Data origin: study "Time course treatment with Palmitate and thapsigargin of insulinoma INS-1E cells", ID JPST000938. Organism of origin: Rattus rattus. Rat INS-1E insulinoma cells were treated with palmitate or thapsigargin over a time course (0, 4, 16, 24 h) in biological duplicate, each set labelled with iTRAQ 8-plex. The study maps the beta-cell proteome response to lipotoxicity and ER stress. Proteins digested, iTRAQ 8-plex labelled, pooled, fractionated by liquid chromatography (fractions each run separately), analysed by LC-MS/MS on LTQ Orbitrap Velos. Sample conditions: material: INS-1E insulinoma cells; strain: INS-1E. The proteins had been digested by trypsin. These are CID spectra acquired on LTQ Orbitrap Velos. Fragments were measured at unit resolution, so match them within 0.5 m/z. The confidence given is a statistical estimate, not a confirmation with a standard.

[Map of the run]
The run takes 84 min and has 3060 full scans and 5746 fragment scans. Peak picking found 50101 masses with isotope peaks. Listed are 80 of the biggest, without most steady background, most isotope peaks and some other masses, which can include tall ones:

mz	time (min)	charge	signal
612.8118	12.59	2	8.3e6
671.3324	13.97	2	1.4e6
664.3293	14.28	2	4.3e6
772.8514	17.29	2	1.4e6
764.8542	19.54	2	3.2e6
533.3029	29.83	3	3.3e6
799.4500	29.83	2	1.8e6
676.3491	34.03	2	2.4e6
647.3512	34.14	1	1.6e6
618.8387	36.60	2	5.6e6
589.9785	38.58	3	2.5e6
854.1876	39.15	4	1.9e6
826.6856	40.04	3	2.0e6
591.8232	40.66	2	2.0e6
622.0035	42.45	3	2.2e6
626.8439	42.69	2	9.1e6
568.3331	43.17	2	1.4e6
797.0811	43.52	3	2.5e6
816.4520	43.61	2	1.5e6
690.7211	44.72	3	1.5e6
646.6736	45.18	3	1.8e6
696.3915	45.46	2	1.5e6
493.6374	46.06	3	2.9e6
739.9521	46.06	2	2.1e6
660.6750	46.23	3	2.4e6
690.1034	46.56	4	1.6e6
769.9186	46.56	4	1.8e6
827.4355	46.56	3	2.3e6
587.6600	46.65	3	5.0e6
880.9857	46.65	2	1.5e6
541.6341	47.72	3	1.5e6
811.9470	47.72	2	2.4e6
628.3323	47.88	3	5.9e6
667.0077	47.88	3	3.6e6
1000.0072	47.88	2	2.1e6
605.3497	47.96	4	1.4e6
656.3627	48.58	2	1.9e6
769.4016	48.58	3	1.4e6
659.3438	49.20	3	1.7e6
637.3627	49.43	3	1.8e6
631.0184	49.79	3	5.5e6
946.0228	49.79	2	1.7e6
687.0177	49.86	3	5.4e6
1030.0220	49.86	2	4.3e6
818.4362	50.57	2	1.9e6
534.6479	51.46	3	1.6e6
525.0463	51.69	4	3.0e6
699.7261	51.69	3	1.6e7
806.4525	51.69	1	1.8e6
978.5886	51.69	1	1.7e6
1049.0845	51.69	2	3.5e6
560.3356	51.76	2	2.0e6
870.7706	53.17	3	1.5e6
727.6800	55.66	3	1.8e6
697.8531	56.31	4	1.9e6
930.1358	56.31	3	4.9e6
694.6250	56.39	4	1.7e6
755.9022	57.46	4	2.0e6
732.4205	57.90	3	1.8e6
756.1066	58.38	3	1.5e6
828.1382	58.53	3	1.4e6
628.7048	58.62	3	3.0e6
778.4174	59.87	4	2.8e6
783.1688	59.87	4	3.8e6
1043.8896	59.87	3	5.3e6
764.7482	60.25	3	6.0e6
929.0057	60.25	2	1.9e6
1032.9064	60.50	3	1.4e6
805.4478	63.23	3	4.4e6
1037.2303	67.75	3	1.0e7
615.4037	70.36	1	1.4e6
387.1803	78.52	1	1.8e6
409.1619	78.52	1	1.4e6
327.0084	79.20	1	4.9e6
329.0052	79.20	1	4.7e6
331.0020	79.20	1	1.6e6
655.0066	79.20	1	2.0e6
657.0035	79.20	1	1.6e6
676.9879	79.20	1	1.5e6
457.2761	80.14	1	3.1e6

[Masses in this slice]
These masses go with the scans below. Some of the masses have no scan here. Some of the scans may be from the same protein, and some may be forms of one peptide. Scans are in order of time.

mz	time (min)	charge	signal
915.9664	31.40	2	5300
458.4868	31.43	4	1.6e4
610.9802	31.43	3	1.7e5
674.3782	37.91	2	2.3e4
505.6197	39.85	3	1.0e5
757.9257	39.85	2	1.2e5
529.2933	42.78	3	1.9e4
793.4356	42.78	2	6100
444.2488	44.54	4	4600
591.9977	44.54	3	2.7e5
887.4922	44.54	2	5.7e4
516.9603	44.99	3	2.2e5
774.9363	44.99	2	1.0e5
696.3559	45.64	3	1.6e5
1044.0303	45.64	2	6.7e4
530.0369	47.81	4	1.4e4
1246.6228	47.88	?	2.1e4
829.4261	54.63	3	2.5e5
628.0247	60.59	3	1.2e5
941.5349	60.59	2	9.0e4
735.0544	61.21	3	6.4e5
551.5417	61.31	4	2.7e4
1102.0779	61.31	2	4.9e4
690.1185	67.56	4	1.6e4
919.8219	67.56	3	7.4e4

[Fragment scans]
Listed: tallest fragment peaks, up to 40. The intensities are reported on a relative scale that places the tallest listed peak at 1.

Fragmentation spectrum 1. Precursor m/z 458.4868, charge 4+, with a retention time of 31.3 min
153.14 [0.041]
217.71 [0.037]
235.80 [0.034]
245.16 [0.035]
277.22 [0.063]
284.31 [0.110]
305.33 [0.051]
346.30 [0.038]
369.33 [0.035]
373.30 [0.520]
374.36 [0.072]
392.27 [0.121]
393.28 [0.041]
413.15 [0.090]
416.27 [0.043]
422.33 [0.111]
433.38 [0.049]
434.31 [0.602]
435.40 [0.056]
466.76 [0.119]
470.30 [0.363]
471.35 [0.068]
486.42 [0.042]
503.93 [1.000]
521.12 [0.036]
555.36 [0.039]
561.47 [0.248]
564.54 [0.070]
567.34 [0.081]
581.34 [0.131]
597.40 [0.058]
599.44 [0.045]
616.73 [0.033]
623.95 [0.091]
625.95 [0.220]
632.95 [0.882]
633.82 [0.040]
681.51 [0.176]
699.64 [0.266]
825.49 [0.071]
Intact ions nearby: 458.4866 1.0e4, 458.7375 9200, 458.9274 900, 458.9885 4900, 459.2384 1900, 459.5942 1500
Assigned peaks:
* 373.30 = y3 +PTR
* 470.30 = y4 +P
* 235.80 = y4²⁺
* 567.34 = y5 +P
* 284.31 = y5²⁺
* 503.93 = y9²⁺
* 561.47 = y10²⁺ +D
* 625.95 = y11²⁺ +E
* 699.64 = y12²⁺ +F
* 466.76 = y12³⁺
* 434.31 = b1 +(itraq8)-E
* 581.34 = b2 +F
* 825.49 = b4 +ED
* 413.15 = b4²⁺
* 597.40 = b7²⁺ +PRD
* 632.95 = b8²⁺ +A
* 681.51 = b9²⁺ +P
* 623.95 = b8-H2O²⁺
* 374.36 = y3 iso1
* 435.40 = b1 iso1
* 471.35 = y4 iso1
Suggested sequence: (itraq8)-EFEDPRDAPPPTR, high
Protein: U1 small nuclear ribonucleoprotein 70 kDa (Snrnp70, F7FIU1, Rattus norvegicus)

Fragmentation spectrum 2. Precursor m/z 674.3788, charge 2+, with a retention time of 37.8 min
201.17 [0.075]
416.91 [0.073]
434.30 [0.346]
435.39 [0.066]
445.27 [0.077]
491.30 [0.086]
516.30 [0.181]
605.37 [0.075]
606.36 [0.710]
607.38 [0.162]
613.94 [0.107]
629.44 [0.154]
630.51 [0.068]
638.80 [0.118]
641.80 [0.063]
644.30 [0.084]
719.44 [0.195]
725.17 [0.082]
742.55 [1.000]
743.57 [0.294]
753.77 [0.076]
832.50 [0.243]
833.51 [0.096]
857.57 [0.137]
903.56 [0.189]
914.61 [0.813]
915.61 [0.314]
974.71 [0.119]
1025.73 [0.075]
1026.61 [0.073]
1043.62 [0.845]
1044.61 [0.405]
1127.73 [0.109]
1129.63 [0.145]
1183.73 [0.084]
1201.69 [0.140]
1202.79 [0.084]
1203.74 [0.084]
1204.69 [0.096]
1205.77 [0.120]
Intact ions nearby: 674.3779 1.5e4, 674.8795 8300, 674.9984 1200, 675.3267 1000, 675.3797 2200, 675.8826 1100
Assigned peaks:
* 445.27 = y4
* 516.30 = y5 +A
* 629.44 = y6 +L
* 742.55 = y7 +L
* 857.57 = y8 +D
* 914.61 = y9 +G
* 434.30 = b1 +(itraq8)-E
* 491.30 = b2 +G
* 606.36 = b3 +D
* 719.44 = b4 +L
* 832.50 = b5 +L
* 903.56 = b6 +A
* 974.71 = b7 +A
* 435.39 = b1 iso1
* 607.38 = b3 iso1
* 630.51 = y6 iso1
* 743.57 = y7 iso1
* 833.51 = b5 iso1
* 915.61 = y9 iso1
Suggested sequence: (itraq8)-EGDLLAAQAR, high
Protein: Prelamin-A/C (Lmna, P48679, Rattus norvegicus)

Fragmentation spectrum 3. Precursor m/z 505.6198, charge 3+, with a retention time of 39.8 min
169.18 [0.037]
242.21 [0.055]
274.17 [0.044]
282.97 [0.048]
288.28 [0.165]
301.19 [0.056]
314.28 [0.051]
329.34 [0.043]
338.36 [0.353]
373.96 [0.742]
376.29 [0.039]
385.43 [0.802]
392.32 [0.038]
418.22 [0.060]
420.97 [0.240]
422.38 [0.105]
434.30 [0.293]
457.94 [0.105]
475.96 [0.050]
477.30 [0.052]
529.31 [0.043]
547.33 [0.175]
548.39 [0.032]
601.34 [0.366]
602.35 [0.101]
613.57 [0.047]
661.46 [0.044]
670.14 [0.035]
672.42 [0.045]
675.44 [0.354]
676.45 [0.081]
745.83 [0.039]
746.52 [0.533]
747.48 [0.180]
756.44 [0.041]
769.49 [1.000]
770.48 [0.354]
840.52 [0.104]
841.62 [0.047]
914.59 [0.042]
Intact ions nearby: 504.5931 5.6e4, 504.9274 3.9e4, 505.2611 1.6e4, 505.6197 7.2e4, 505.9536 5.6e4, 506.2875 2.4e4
Assigned peaks:
* 288.28 = y2 +IR
* 601.34 = y5 +PTD
* 301.19 = y5²⁺
* 672.42 = y6 +A
* 769.49 = y7 +P
* 385.43 = y7²⁺
* 840.52 = y8 +A
* 420.97 = y8²⁺
* 434.30 = b1 +(itraq8)-E
* 547.33 = b2 +I
* 675.44 = b3 +Q
* 338.36 = b3²⁺
* 746.52 = b4 +A
* 373.96 = b4²⁺
* 422.38 = b5²⁺ +P
* 914.59 = b6 +A
* 457.94 = b6²⁺
* 376.29 = y7-H2O²⁺
* 475.96 = y9-H2O²⁺
* 529.31 = b2-H2O
* 548.39 = b2 iso1
* 602.35 = y5 iso1
* 676.45 = b3 iso1
* 747.48 = b4 iso1
* 770.48 = y7 iso1
* 841.62 = y8 iso1
Suggested sequence: (itraq8)-EIQAPAPTDIR, high
Protein: U3 small nucleolar RNA-interacting protein 2 (Rrp9, F7EPW8, Rattus norvegicus)

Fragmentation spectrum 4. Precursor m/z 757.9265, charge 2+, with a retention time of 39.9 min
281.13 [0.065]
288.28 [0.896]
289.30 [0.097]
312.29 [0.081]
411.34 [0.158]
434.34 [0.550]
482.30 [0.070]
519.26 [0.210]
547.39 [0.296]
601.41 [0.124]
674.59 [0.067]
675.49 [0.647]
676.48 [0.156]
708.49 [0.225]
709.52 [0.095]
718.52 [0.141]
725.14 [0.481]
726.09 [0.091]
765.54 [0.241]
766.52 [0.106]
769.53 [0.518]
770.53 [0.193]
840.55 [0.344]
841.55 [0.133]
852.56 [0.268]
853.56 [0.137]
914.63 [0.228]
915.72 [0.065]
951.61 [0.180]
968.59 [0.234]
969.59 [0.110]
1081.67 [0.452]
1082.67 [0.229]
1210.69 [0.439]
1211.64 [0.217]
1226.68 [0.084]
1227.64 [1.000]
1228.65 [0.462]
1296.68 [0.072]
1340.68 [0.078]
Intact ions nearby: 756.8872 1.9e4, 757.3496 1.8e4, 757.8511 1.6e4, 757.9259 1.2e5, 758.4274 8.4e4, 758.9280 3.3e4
Same neutral mass as scan 3, at another charge and at about the same time. Recurring here: scan 3's b1, b2, b3, b6, y2, y5, y7 and y8.
Assigned peaks:
* 288.28 = y2 +IR
* 601.41 = y5 +PTD
* 769.53 = y7 +PA
* 840.55 = y8 +A
* 968.59 = y9 +Q
* 1081.67 = y10 +I
* 434.34 = b1 +(itraq8)-E
* 547.39 = b2 +I
* 675.49 = b3 +Q
* 914.63 = b6 +APA
* 1227.64 = b9 +PTD
* 1340.68 = b10 +I
* 951.61 = y9-NH3
* 1210.69 = b9-NH3
* 718.52 = a4
* 676.48 = b3 iso1
* 770.53 = y7 iso1
* 841.55 = y8 iso1
* 915.72 = b6 iso1
* 969.59 = y9 iso1
* 1082.67 = y10 iso1
* 1211.64 = b9-NH3 iso1
* 1228.65 = b9 iso1
Suggested sequence: (itraq8)-EIQAPAPTDIR, high
Protein: U3 small nucleolar RNA-interacting protein 2 (Rrp9, F7EPW8, Rattus norvegicus)

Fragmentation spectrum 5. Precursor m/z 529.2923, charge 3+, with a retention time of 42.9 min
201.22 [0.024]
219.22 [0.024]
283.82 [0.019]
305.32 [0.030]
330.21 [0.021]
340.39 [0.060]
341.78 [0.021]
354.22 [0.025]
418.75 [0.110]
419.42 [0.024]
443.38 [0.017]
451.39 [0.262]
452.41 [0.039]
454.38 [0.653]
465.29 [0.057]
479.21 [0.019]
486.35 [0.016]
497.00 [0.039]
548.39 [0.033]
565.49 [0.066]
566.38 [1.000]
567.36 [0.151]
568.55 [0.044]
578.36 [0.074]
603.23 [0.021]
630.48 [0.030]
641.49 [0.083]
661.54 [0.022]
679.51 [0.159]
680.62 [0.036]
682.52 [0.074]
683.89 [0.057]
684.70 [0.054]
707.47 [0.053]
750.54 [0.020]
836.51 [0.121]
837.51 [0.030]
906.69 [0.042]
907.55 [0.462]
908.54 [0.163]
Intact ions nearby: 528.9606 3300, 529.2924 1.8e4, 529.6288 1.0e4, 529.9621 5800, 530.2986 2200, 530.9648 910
Assigned peaks:
* 451.39 = y1 +K(itraq8)
* 566.38 = y2 +D
* 679.51 = y3 +I
* 340.39 = y3²⁺
* 750.54 = y4 +A
* 465.29 = b1 +(itraq8)-C(cam)
* 578.36 = b2 +I
* 707.47 = b3 +E
* 836.51 = b4 +E
* 418.75 = b4²⁺
* 907.55 = b5 +A
* 454.38 = b5²⁺
* 548.39 = y2-H2O
* 661.54 = y3-H2O
* 452.41 = y1 iso1
* 567.36 = y2 iso1
* 680.62 = y3 iso1
* 837.51 = b4 iso1
* 908.54 = b5 iso1
Suggested sequence: (itraq8)-C(cam)IEEAIDK(itraq8), high
Protein: Glutamine synthetase (Glul, P09606, Rattus norvegicus)

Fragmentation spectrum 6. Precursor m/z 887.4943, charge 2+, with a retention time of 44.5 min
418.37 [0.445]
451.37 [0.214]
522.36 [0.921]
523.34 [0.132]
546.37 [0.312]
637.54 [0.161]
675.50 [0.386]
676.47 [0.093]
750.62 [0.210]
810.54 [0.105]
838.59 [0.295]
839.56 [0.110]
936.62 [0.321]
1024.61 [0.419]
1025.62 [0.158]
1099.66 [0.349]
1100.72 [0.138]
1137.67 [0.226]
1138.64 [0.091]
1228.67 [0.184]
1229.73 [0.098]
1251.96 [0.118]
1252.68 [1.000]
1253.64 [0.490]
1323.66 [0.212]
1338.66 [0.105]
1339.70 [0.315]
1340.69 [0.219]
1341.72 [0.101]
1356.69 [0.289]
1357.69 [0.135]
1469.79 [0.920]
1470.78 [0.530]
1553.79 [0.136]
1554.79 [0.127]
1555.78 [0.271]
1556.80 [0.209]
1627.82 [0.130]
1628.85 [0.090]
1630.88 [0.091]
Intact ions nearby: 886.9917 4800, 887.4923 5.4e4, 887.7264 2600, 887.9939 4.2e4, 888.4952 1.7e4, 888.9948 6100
Assigned peaks:
* 451.37 = y1 +K(itraq8)
* 522.36 = y2 +A
* 637.54 = y3 +D
* 750.62 = y4 +L
* 936.62 = y6 +GE
* 1099.66 = y7 +Y
* 1228.67 = y8 +E
* 1356.69 = y9 +Q
* 418.37 = b1 +(itraq8)-I
* 546.37 = b2 +Q
* 675.50 = b3 +E
* 838.59 = b4 +Y
* 1024.61 = b6 +GE
* 1137.67 = b7 +L
* 1252.68 = b8 +D
* 1323.66 = b9 +A
* 1338.66 = y9-H2O
* 1339.70 = y9-NH3
* 810.54 = a4
* 523.34 = y2 iso1
* 676.47 = b3 iso1
* 839.56 = b4 iso1
* 1025.62 = b6 iso1
* 1100.72 = y7 iso1
* 1138.64 = b7 iso1
* 1229.73 = y8 iso1
* 1253.64 = b8 iso1
* 1340.69 = y9-NH3 iso1
* 1357.69 = y9 iso1
Suggested sequence: (itraq8)-IQEYGELDAK(itraq8), high
Protein: Protein SDA1 homolog (Sdad1, Q5XIQ5, Rattus norvegicus)

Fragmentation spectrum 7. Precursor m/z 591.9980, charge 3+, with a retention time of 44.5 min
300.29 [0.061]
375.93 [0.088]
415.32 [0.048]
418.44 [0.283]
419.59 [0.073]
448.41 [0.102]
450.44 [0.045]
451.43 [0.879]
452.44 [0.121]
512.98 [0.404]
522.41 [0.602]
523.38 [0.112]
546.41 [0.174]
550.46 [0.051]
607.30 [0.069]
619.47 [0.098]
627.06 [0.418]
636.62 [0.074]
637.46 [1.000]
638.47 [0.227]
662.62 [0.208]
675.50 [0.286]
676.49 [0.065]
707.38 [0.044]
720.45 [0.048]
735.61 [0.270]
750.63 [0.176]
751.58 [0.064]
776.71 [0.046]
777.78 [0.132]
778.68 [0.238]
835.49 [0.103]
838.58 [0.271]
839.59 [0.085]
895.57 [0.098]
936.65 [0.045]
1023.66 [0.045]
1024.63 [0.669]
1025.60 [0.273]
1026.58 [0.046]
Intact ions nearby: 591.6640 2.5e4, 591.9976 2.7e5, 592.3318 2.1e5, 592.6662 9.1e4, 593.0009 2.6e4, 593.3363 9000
The same neutral mass as scan 6, in a different charge state and at about the same time. The peaks in common include that scan's b3, b4, b6, y1, y2, y3, y4 and y6.
Assigned peaks:
* 451.43 = y1 +K(itraq8)
* 522.41 = y2 +A
* 637.46 = y3 +D
* 750.63 = y4 +L
* 375.93 = y4²⁺
* 936.65 = y6 +GE
* 550.46 = y7²⁺ +Y
* 418.44 = b1 +(itraq8)-I
* 546.41 = b2 +Q
* 675.50 = b3 +E
* 838.58 = b4 +Y
* 895.57 = b5 +G
* 448.41 = b5²⁺
* 1024.63 = b6 +E
* 512.98 = b6²⁺
* 627.06 = b8²⁺ +LD
* 662.62 = b9²⁺ +A
* 619.47 = y3-H2O
* 419.59 = b1 iso1
* 452.44 = y1 iso1
* 523.38 = y2 iso1
* 638.47 = y3 iso1
* 676.49 = b3 iso1
* 751.58 = y4 iso1
* 839.59 = b4 iso1
* 1025.60 = b6 iso1
Suggested sequence: (itraq8)-IQEYGELDAK(itraq8), high
Protein: Protein SDA1 homolog (Sdad1, Q5XIQ5, Rattus norvegicus)

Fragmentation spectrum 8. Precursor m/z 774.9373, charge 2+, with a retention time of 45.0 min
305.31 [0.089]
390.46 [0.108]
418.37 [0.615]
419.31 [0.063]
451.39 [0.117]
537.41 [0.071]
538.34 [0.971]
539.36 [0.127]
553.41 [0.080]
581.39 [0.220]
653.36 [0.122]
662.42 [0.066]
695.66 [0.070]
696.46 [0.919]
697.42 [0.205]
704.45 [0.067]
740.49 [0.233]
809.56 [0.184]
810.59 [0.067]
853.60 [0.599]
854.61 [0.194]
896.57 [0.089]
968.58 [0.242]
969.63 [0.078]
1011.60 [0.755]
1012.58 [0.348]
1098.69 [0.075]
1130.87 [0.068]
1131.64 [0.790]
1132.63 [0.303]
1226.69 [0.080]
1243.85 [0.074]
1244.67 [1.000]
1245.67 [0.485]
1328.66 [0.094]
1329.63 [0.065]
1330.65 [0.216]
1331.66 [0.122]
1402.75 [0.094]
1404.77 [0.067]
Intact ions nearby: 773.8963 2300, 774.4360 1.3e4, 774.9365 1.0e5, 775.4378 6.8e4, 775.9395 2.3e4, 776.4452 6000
Assigned peaks:
* 451.39 = y1 +K(itraq8)
* 538.34 = y2 +S
* 653.36 = y3 +D
* 740.49 = y4 +S
* 853.60 = y5 +L
* 968.58 = y6 +D
* 1131.64 = y7 +Y
* 418.37 = b1 +(itraq8)-I
* 581.39 = b2 +Y
* 696.46 = b3 +D
* 809.56 = b4 +L
* 896.57 = b5 +S
* 1011.60 = b6 +D
* 1098.69 = b7 +S
* 390.46 = a1
* 553.41 = a2
* 419.31 = b1 iso1
* 539.36 = y2 iso1
* 697.42 = b3 iso1
* 810.59 = b4 iso1
* 854.61 = y5 iso1
* 969.63 = y6 iso1
* 1012.58 = b6 iso1
* 1132.63 = y7 iso1
Suggested sequence: (itraq8)-IYDLSDSK(itraq8), high
Protein: Testis expressed 2 (Tex2, G3V9L1, Rattus norvegicus)

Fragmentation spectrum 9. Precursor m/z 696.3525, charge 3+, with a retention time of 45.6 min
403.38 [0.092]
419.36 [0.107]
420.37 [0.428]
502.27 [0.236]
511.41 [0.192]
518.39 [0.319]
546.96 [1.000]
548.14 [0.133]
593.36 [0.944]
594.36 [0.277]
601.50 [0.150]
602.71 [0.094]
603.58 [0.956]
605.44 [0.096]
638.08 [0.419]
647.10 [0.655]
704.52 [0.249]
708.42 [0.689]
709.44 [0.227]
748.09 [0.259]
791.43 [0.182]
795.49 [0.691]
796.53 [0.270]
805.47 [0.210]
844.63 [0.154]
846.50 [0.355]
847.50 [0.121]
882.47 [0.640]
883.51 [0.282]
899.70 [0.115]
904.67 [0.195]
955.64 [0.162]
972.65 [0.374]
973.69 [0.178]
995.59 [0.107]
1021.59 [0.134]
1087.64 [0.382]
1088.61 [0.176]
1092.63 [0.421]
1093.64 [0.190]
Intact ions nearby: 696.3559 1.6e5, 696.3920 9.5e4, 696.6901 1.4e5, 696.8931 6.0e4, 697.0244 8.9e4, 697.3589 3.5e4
Assigned peaks:
* 593.36 = y5
* 708.42 = y6 +D
* 795.49 = y7 +S
* 882.47 = y8 +S
* 995.59 = y9 +L
* 419.36 = b1 +(itraq8)-N
* 518.39 = b2 +V
* 605.44 = b3 +S
* 704.52 = b4 +V
* 805.47 = b5 +T
* 1021.59 = b7 +SE
* 1092.63 = b8 +A
* 546.96 = b8²⁺
* 603.58 = b9²⁺ +L
* 647.10 = b10²⁺ +S
* 748.09 = b12²⁺ +SD
* 638.08 = b10-H2O²⁺
* 904.67 = b15-H2O²⁺
* 594.36 = y5 iso1
* 709.44 = y6 iso1
* 883.51 = y8 iso1
* 1093.64 = b8 iso1
Suggested sequence: (itraq8)-NVSVTSEALSSDPSFSR, high
Protein: Selenocysteine insertion sequence-binding protein 2 (Secisbp2, Q9QX72, Rattus norvegicus)

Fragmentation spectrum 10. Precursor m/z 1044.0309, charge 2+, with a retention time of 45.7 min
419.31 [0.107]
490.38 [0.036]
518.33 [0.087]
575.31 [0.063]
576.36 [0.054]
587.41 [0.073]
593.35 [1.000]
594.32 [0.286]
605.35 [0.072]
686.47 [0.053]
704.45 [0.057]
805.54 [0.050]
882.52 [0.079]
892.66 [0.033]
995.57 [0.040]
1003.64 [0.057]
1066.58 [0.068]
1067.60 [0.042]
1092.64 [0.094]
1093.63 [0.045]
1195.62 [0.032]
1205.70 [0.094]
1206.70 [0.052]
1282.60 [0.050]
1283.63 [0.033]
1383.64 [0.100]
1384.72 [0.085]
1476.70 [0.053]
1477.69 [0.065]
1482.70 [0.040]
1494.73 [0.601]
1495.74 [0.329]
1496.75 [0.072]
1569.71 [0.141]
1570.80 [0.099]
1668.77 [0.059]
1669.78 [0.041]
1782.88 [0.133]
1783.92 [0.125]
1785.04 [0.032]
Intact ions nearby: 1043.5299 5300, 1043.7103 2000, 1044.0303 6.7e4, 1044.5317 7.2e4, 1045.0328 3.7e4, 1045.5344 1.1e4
Same neutral mass as scan 9, in a different charge state and at about the same time. The peaks in common include scan 9's b2, b3, b4, b5, b8, y5, y8 and y9.
Assigned peaks:
* 593.35 = y5
* 882.52 = y8 +SSD
* 995.57 = y9 +L
* 1066.58 = y10 +A
* 1195.62 = y11 +E
* 1282.60 = y12 +S
* 1383.64 = y13 +T
* 1482.70 = y14 +V
* 1569.71 = y15 +S
* 1668.77 = y16 +V
* 419.31 = b1 +(itraq8)-N
* 518.33 = b2 +V
* 605.35 = b3 +S
* 704.45 = b4 +V
* 805.54 = b5 +T
* 892.66 = b6 +S
* 1092.64 = b8 +EA
* 1205.70 = b9 +L
* 1494.73 = b12 +SSD
* 575.31 = y5-H2O
* 587.41 = b3-H2O
* 686.47 = b4-H2O
* 1003.64 = b7-H2O
* 1476.70 = b12-H2O
* 1477.69 = b12-NH3
* 490.38 = a2
* 594.32 = y5 iso1
* 1067.60 = y10 iso1
* 1093.63 = b8 iso1
* 1206.70 = b9 iso1
* 1283.63 = y12 iso1
* 1384.72 = y13 iso1
* 1495.74 = b12 iso1
* 1570.80 = y15 iso1
* 1669.78 = y16 iso1
Suggested sequence: (itraq8)-NVSVTSEALSSDPSFSR, high
Protein: Selenocysteine insertion sequence-binding protein 2 (Secisbp2, Q9QX72, Rattus norvegicus)

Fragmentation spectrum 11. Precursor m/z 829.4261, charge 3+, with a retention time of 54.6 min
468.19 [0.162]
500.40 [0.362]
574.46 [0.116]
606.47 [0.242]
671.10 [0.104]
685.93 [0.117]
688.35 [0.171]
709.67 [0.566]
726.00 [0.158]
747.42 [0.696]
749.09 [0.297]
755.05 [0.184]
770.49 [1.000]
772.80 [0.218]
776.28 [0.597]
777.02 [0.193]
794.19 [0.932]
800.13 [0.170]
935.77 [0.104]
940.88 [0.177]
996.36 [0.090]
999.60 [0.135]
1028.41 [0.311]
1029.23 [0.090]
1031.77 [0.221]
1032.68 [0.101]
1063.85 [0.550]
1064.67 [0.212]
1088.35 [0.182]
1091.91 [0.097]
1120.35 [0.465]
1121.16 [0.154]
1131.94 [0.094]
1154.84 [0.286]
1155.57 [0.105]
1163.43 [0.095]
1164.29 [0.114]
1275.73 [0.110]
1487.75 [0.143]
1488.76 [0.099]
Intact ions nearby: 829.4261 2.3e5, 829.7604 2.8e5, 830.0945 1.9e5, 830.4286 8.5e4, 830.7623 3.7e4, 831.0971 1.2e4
Assigned peaks:
* 1275.73 = y12
* 1487.75 = y14 +PD
* 999.60 = b5
* 500.40 = b5²⁺
* 606.47 = b7²⁺ +PD
* 671.10 = b8²⁺ +E
* 1028.41 = b14²⁺
* 685.93 = b14³⁺
* 1063.85 = b15²⁺ +A
* 709.67 = b15³⁺
* 1120.35 = b16²⁺ +L
* 747.42 = b16³⁺
* 1163.43 = b17²⁺ +S
* 776.28 = b17³⁺
* 800.13 = b18³⁺ +A
* 1154.84 = b17-H2O²⁺
* 935.77 = b12²⁺ or y17-H2O²⁺
* 1488.76 = y14 iso1
Suggested sequence: (itraq8)-FM(ox)ERDPDELRFNAIALSAA, fairly high
Protein: Ubiquitin carboxyl-terminal hydrolase isozyme L3 (Uchl3, Q91Y78, Rattus norvegicus)

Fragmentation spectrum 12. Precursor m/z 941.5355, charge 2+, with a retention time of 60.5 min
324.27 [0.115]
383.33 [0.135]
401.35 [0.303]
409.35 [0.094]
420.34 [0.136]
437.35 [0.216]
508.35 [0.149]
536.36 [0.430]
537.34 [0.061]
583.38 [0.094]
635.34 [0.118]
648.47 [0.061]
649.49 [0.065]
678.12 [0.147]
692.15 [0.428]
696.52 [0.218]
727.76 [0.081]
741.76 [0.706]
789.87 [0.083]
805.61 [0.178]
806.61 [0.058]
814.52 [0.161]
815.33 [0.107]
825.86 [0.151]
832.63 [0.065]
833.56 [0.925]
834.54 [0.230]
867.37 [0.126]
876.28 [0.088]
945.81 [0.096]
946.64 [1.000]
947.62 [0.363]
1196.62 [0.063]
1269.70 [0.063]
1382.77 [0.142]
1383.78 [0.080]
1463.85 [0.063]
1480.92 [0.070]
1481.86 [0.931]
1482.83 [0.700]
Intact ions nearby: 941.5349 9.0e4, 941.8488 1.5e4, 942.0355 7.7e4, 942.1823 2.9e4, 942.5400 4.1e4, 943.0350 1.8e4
Assigned peaks:
* 401.35 = y4
* 420.34 = b1 +(itraq8)-D
* 583.38 = b2 +Y
* 696.52 = b3 +L
* 833.56 = b4 +H
* 946.64 = b5 +L
* 1269.70 = b8 +PPE
* 1382.77 = b9 +I
* 692.15 = b9²⁺
* 1481.86 = b10 +V
* 741.76 = b10²⁺
* 825.86 = b12²⁺ +PA
* 876.28 = b13²⁺ +T
* 383.33 = y4-H2O
* 1463.85 = b10-H2O
* 805.61 = a4
* 834.54 = b4 iso1
* 947.62 = b5 iso1
* 1383.78 = b9 iso1
* 1482.83 = b10 iso1
Suggested sequence: (itraq8)-DYLHLPPEIVPATL, high
Protein: Small ribosomal subunit protein eS10 (Rps10, P63326, Rattus norvegicus)

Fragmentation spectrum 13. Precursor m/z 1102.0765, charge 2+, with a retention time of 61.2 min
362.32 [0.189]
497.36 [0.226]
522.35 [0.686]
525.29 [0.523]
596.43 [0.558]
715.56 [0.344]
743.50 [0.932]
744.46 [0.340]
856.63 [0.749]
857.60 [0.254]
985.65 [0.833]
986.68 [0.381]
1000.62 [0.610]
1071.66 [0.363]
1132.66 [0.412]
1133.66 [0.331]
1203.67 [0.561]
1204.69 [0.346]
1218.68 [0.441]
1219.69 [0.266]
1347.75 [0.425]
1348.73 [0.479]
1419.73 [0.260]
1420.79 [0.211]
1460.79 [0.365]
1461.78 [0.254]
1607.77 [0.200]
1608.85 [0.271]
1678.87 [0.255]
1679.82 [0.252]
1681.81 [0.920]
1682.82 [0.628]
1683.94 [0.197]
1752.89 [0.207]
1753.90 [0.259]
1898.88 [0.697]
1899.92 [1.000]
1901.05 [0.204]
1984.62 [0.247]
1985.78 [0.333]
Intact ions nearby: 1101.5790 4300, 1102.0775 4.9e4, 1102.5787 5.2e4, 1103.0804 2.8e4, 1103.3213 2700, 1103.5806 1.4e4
Assigned peaks:
* 522.35 = y2 +AK(itraq8)
* 1000.62 = y6
* 1071.66 = y7 +A
* 1218.68 = y8 +F
* 1347.75 = y9 +E
* 1460.79 = y10 +I
* 1607.77 = y11 +F
* 1678.87 = y12 +A
* 362.32 = b1 +(itraq8)-G
* 525.29 = b2 +Y
* 596.43 = b3 +A
* 743.50 = b4 +F
* 856.63 = b5 +I
* 985.65 = b6 +E
* 1132.66 = b7 +F
* 1203.67 = b8 +A
* 1681.81 = b12
* 1752.89 = b13 +A
* 1419.73 = b10-H2O
* 497.36 = a2
* 744.46 = b4 iso1
* 857.60 = b5 iso1
* 986.68 = b6 iso1
* 1133.66 = b7 iso1
* 1204.69 = b8 iso1
* 1219.69 = y8 iso1
* 1420.79 = b10-H2O iso1
* 1461.78 = y10 iso1
* 1679.82 = y12 iso1
* 1682.82 = b12 iso1
* 1753.90 = b13 iso1
Suggested sequence: (itraq8)-GYAFIEFASFEDAK(itraq8), high
Protein: Nucleolin (Ncl, P13383, Rattus norvegicus)

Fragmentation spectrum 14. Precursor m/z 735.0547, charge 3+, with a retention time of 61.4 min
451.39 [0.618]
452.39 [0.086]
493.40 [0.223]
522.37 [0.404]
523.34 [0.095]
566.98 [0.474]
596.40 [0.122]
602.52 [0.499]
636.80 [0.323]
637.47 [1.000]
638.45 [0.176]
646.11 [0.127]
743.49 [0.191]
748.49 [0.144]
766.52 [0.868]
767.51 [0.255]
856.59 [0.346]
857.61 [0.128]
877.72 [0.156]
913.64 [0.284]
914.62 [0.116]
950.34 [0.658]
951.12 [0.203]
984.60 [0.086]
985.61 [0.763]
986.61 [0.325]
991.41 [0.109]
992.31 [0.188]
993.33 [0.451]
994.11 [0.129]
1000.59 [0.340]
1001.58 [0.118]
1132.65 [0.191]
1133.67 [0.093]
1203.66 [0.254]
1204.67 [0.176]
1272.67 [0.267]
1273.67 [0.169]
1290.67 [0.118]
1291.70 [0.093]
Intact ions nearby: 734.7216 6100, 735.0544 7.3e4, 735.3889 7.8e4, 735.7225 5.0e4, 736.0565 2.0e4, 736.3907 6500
The same neutral mass as scan 13, at another charge and at about the same time. Shared peaks include that scan's b3, b4, b5, b6, b7, b8, y2 and y6.
Assigned peaks:
* 451.39 = y1 +K(itraq8)
* 522.37 = y2 +A
* 637.47 = y3 +D
* 766.52 = y4 +E
* 913.64 = y5 +F
* 1000.59 = y6 +S
* 596.40 = b3 +(itraq8)-GYA
* 743.49 = b4 +F
* 856.59 = b5 +I
* 985.61 = b6 +E
* 493.40 = b6²⁺
* 1132.65 = b7 +F
* 566.98 = b7²⁺
* 1203.66 = b8 +A
* 602.52 = b8²⁺
* 1290.67 = b9 +S
* 646.11 = b9²⁺
* 748.49 = y4-H2O
* 452.39 = y1 iso1
* 523.34 = y2 iso1
* 638.45 = y3 iso1
* 767.51 = y4 iso1
* 857.61 = b5 iso1
* 914.62 = y5 iso1
* 986.61 = b6 iso1
* 1001.58 = y6 iso1
* 1133.67 = b7 iso1
* 1204.67 = b8 iso1
* 1291.70 = b9 iso1
Suggested sequence: (itraq8)-GYAFIEFASFEDAK(itraq8), high
Protein: Nucleolin (Ncl, P13383, Rattus norvegicus)

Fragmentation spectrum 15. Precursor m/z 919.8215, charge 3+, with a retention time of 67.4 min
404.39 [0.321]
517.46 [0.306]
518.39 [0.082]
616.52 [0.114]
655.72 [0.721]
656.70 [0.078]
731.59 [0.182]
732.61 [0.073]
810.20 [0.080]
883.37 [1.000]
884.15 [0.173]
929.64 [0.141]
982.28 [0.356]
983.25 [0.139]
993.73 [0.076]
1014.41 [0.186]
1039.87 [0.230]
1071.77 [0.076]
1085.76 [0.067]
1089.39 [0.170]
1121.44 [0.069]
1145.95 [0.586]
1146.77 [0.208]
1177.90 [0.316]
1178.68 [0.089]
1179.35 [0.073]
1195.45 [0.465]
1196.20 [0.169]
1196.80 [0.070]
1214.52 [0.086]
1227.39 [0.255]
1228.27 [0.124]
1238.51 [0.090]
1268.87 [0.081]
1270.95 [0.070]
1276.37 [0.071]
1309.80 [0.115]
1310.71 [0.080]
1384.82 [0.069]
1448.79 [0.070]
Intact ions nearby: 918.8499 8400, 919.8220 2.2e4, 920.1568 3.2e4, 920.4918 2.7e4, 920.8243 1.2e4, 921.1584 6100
Assigned peaks:
* 1309.80 = y11
* 655.72 = y11²⁺
* 883.37 = y16²⁺
* 1014.41 = y18²⁺ +M(ox)D
* 1071.77 = y19²⁺ +D
* 1121.44 = y20²⁺ +V
* 1177.90 = y21²⁺ +L
* 404.39 = b1 +(itraq8)-V
* 517.46 = b2 +L
* 616.52 = b3 +V
* 731.59 = b4 +D
* 993.73 = b6 +M(ox)D
* 1448.79 = b11
* 1214.52 = b20²⁺
* 929.64 = y8-NH3
* 732.61 = b4 iso1
* 1310.71 = y11 iso1
Suggested sequence: (itraq8)-VLVDM(ox)DGVLADFESGLLQGFRR, fairly high
Protein: 5', 3'-nucleotidase, cytosolic (Nt5c, D3ZWR1, Rattus norvegicus)

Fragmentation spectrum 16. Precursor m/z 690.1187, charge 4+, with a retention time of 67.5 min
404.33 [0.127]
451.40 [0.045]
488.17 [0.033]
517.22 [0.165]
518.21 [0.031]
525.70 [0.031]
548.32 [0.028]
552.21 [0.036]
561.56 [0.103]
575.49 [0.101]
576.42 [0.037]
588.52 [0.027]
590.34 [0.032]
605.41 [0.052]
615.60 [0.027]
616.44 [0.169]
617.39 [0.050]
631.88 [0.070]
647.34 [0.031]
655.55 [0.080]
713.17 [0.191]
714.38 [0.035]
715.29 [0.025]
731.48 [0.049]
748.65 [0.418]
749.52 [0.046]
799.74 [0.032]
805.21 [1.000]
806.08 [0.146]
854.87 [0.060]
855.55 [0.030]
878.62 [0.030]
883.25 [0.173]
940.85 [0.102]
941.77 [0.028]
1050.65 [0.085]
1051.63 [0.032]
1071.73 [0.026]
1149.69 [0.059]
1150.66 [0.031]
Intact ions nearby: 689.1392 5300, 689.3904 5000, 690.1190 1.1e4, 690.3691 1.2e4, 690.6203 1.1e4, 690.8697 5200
The same neutral mass as scan 15, at another charge and at about the same time. The peaks in common include scan 15's b1, b3, b4, y11²⁺, y16²⁺ and y19²⁺.
Assigned peaks:
* 655.55 = y11²⁺
* 713.17 = y12²⁺ +D
* 748.65 = y13²⁺ +A
* 805.21 = y14²⁺ +L
* 883.25 = y16²⁺ +GV
* 940.85 = y17²⁺ +D
* 1071.73 = y19²⁺ +DM(ox)
* 404.33 = b1 +(itraq8)-V
* 616.44 = b3 +LV
* 731.48 = b4 +D
* 878.62 = b5 +M(ox)
* 1050.65 = b7 +DG
* 1149.69 = b8 +V
* 575.49 = b8²⁺
* 588.52 = a3
* 617.39 = b3 iso1
* 1051.63 = b7 iso1
* 1150.66 = b8 iso1
Suggested sequence: (itraq8)-VLVDM(ox)DGVLADFESGLLQGFRR, high
Protein: 5', 3'-nucleotidase, cytosolic (Nt5c, D3ZWR1, Rattus norvegicus)

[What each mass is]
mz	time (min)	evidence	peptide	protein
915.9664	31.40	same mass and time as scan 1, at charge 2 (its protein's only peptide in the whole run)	(itraq8)-EFEDPRDAPPPTR	Snrnp70 (rests on one peptide)
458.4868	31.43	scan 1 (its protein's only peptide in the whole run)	(itraq8)-EFEDPRDAPPPTR	Snrnp70 (rests on one peptide)
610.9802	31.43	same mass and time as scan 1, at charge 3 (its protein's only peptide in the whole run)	(itraq8)-EFEDPRDAPPPTR	Snrnp70 (rests on one peptide)
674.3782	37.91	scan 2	(itraq8)-EGDLLAAQAR	Lmna
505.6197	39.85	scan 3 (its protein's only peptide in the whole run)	(itraq8)-EIQAPAPTDIR	Rrp9 (rests on one peptide)
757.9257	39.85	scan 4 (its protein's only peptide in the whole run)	(itraq8)-EIQAPAPTDIR	Rrp9 (rests on one peptide)
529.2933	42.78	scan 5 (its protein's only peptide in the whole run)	(itraq8)-C(cam)IEEAIDK(itraq8)	Glul (rests on one peptide)
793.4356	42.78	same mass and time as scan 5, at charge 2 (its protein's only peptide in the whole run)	(itraq8)-C(cam)IEEAIDK(itraq8)	Glul (rests on one peptide)
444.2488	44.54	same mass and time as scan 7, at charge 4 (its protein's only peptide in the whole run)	(itraq8)-IQEYGELDAK(itraq8)	Sdad1 (rests on one peptide)
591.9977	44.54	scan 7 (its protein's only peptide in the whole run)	(itraq8)-IQEYGELDAK(itraq8)	Sdad1 (rests on one peptide)
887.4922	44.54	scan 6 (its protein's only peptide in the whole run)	(itraq8)-IQEYGELDAK(itraq8)	Sdad1 (rests on one peptide)
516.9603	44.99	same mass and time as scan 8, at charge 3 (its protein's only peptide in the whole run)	(itraq8)-IYDLSDSK(itraq8)	Tex2 (rests on one peptide)
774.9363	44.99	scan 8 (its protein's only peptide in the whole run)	(itraq8)-IYDLSDSK(itraq8)	Tex2 (rests on one peptide)
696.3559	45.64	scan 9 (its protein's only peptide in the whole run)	(itraq8)-NVSVTSEALSSDPSFSR	Secisbp2 (rests on one peptide)
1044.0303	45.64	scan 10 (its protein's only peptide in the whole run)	(itraq8)-NVSVTSEALSSDPSFSR	Secisbp2 (rests on one peptide)
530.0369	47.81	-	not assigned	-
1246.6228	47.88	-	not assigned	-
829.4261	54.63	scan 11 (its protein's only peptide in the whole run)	(itraq8)-FM(ox)ERDPDELRFNAIALSAA	Uchl3 (rests on one peptide)
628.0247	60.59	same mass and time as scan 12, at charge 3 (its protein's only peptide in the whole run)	(itraq8)-DYLHLPPEIVPATL	Rps10 (rests on one peptide)
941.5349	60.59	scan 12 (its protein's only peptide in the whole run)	(itraq8)-DYLHLPPEIVPATL	Rps10 (rests on one peptide)
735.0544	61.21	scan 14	(itraq8)-GYAFIEFASFEDAK(itraq8)	Ncl
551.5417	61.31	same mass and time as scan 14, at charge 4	(itraq8)-GYAFIEFASFEDAK(itraq8)	Ncl
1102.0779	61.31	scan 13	(itraq8)-GYAFIEFASFEDAK(itraq8)	Ncl
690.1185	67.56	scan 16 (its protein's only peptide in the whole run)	(itraq8)-VLVDM(ox)DGVLADFESGLLQGFRR	Nt5c (rests on one peptide)
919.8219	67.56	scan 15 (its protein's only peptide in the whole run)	(itraq8)-VLVDM(ox)DGVLADFESGLLQGFRR	Nt5c (rests on one peptide)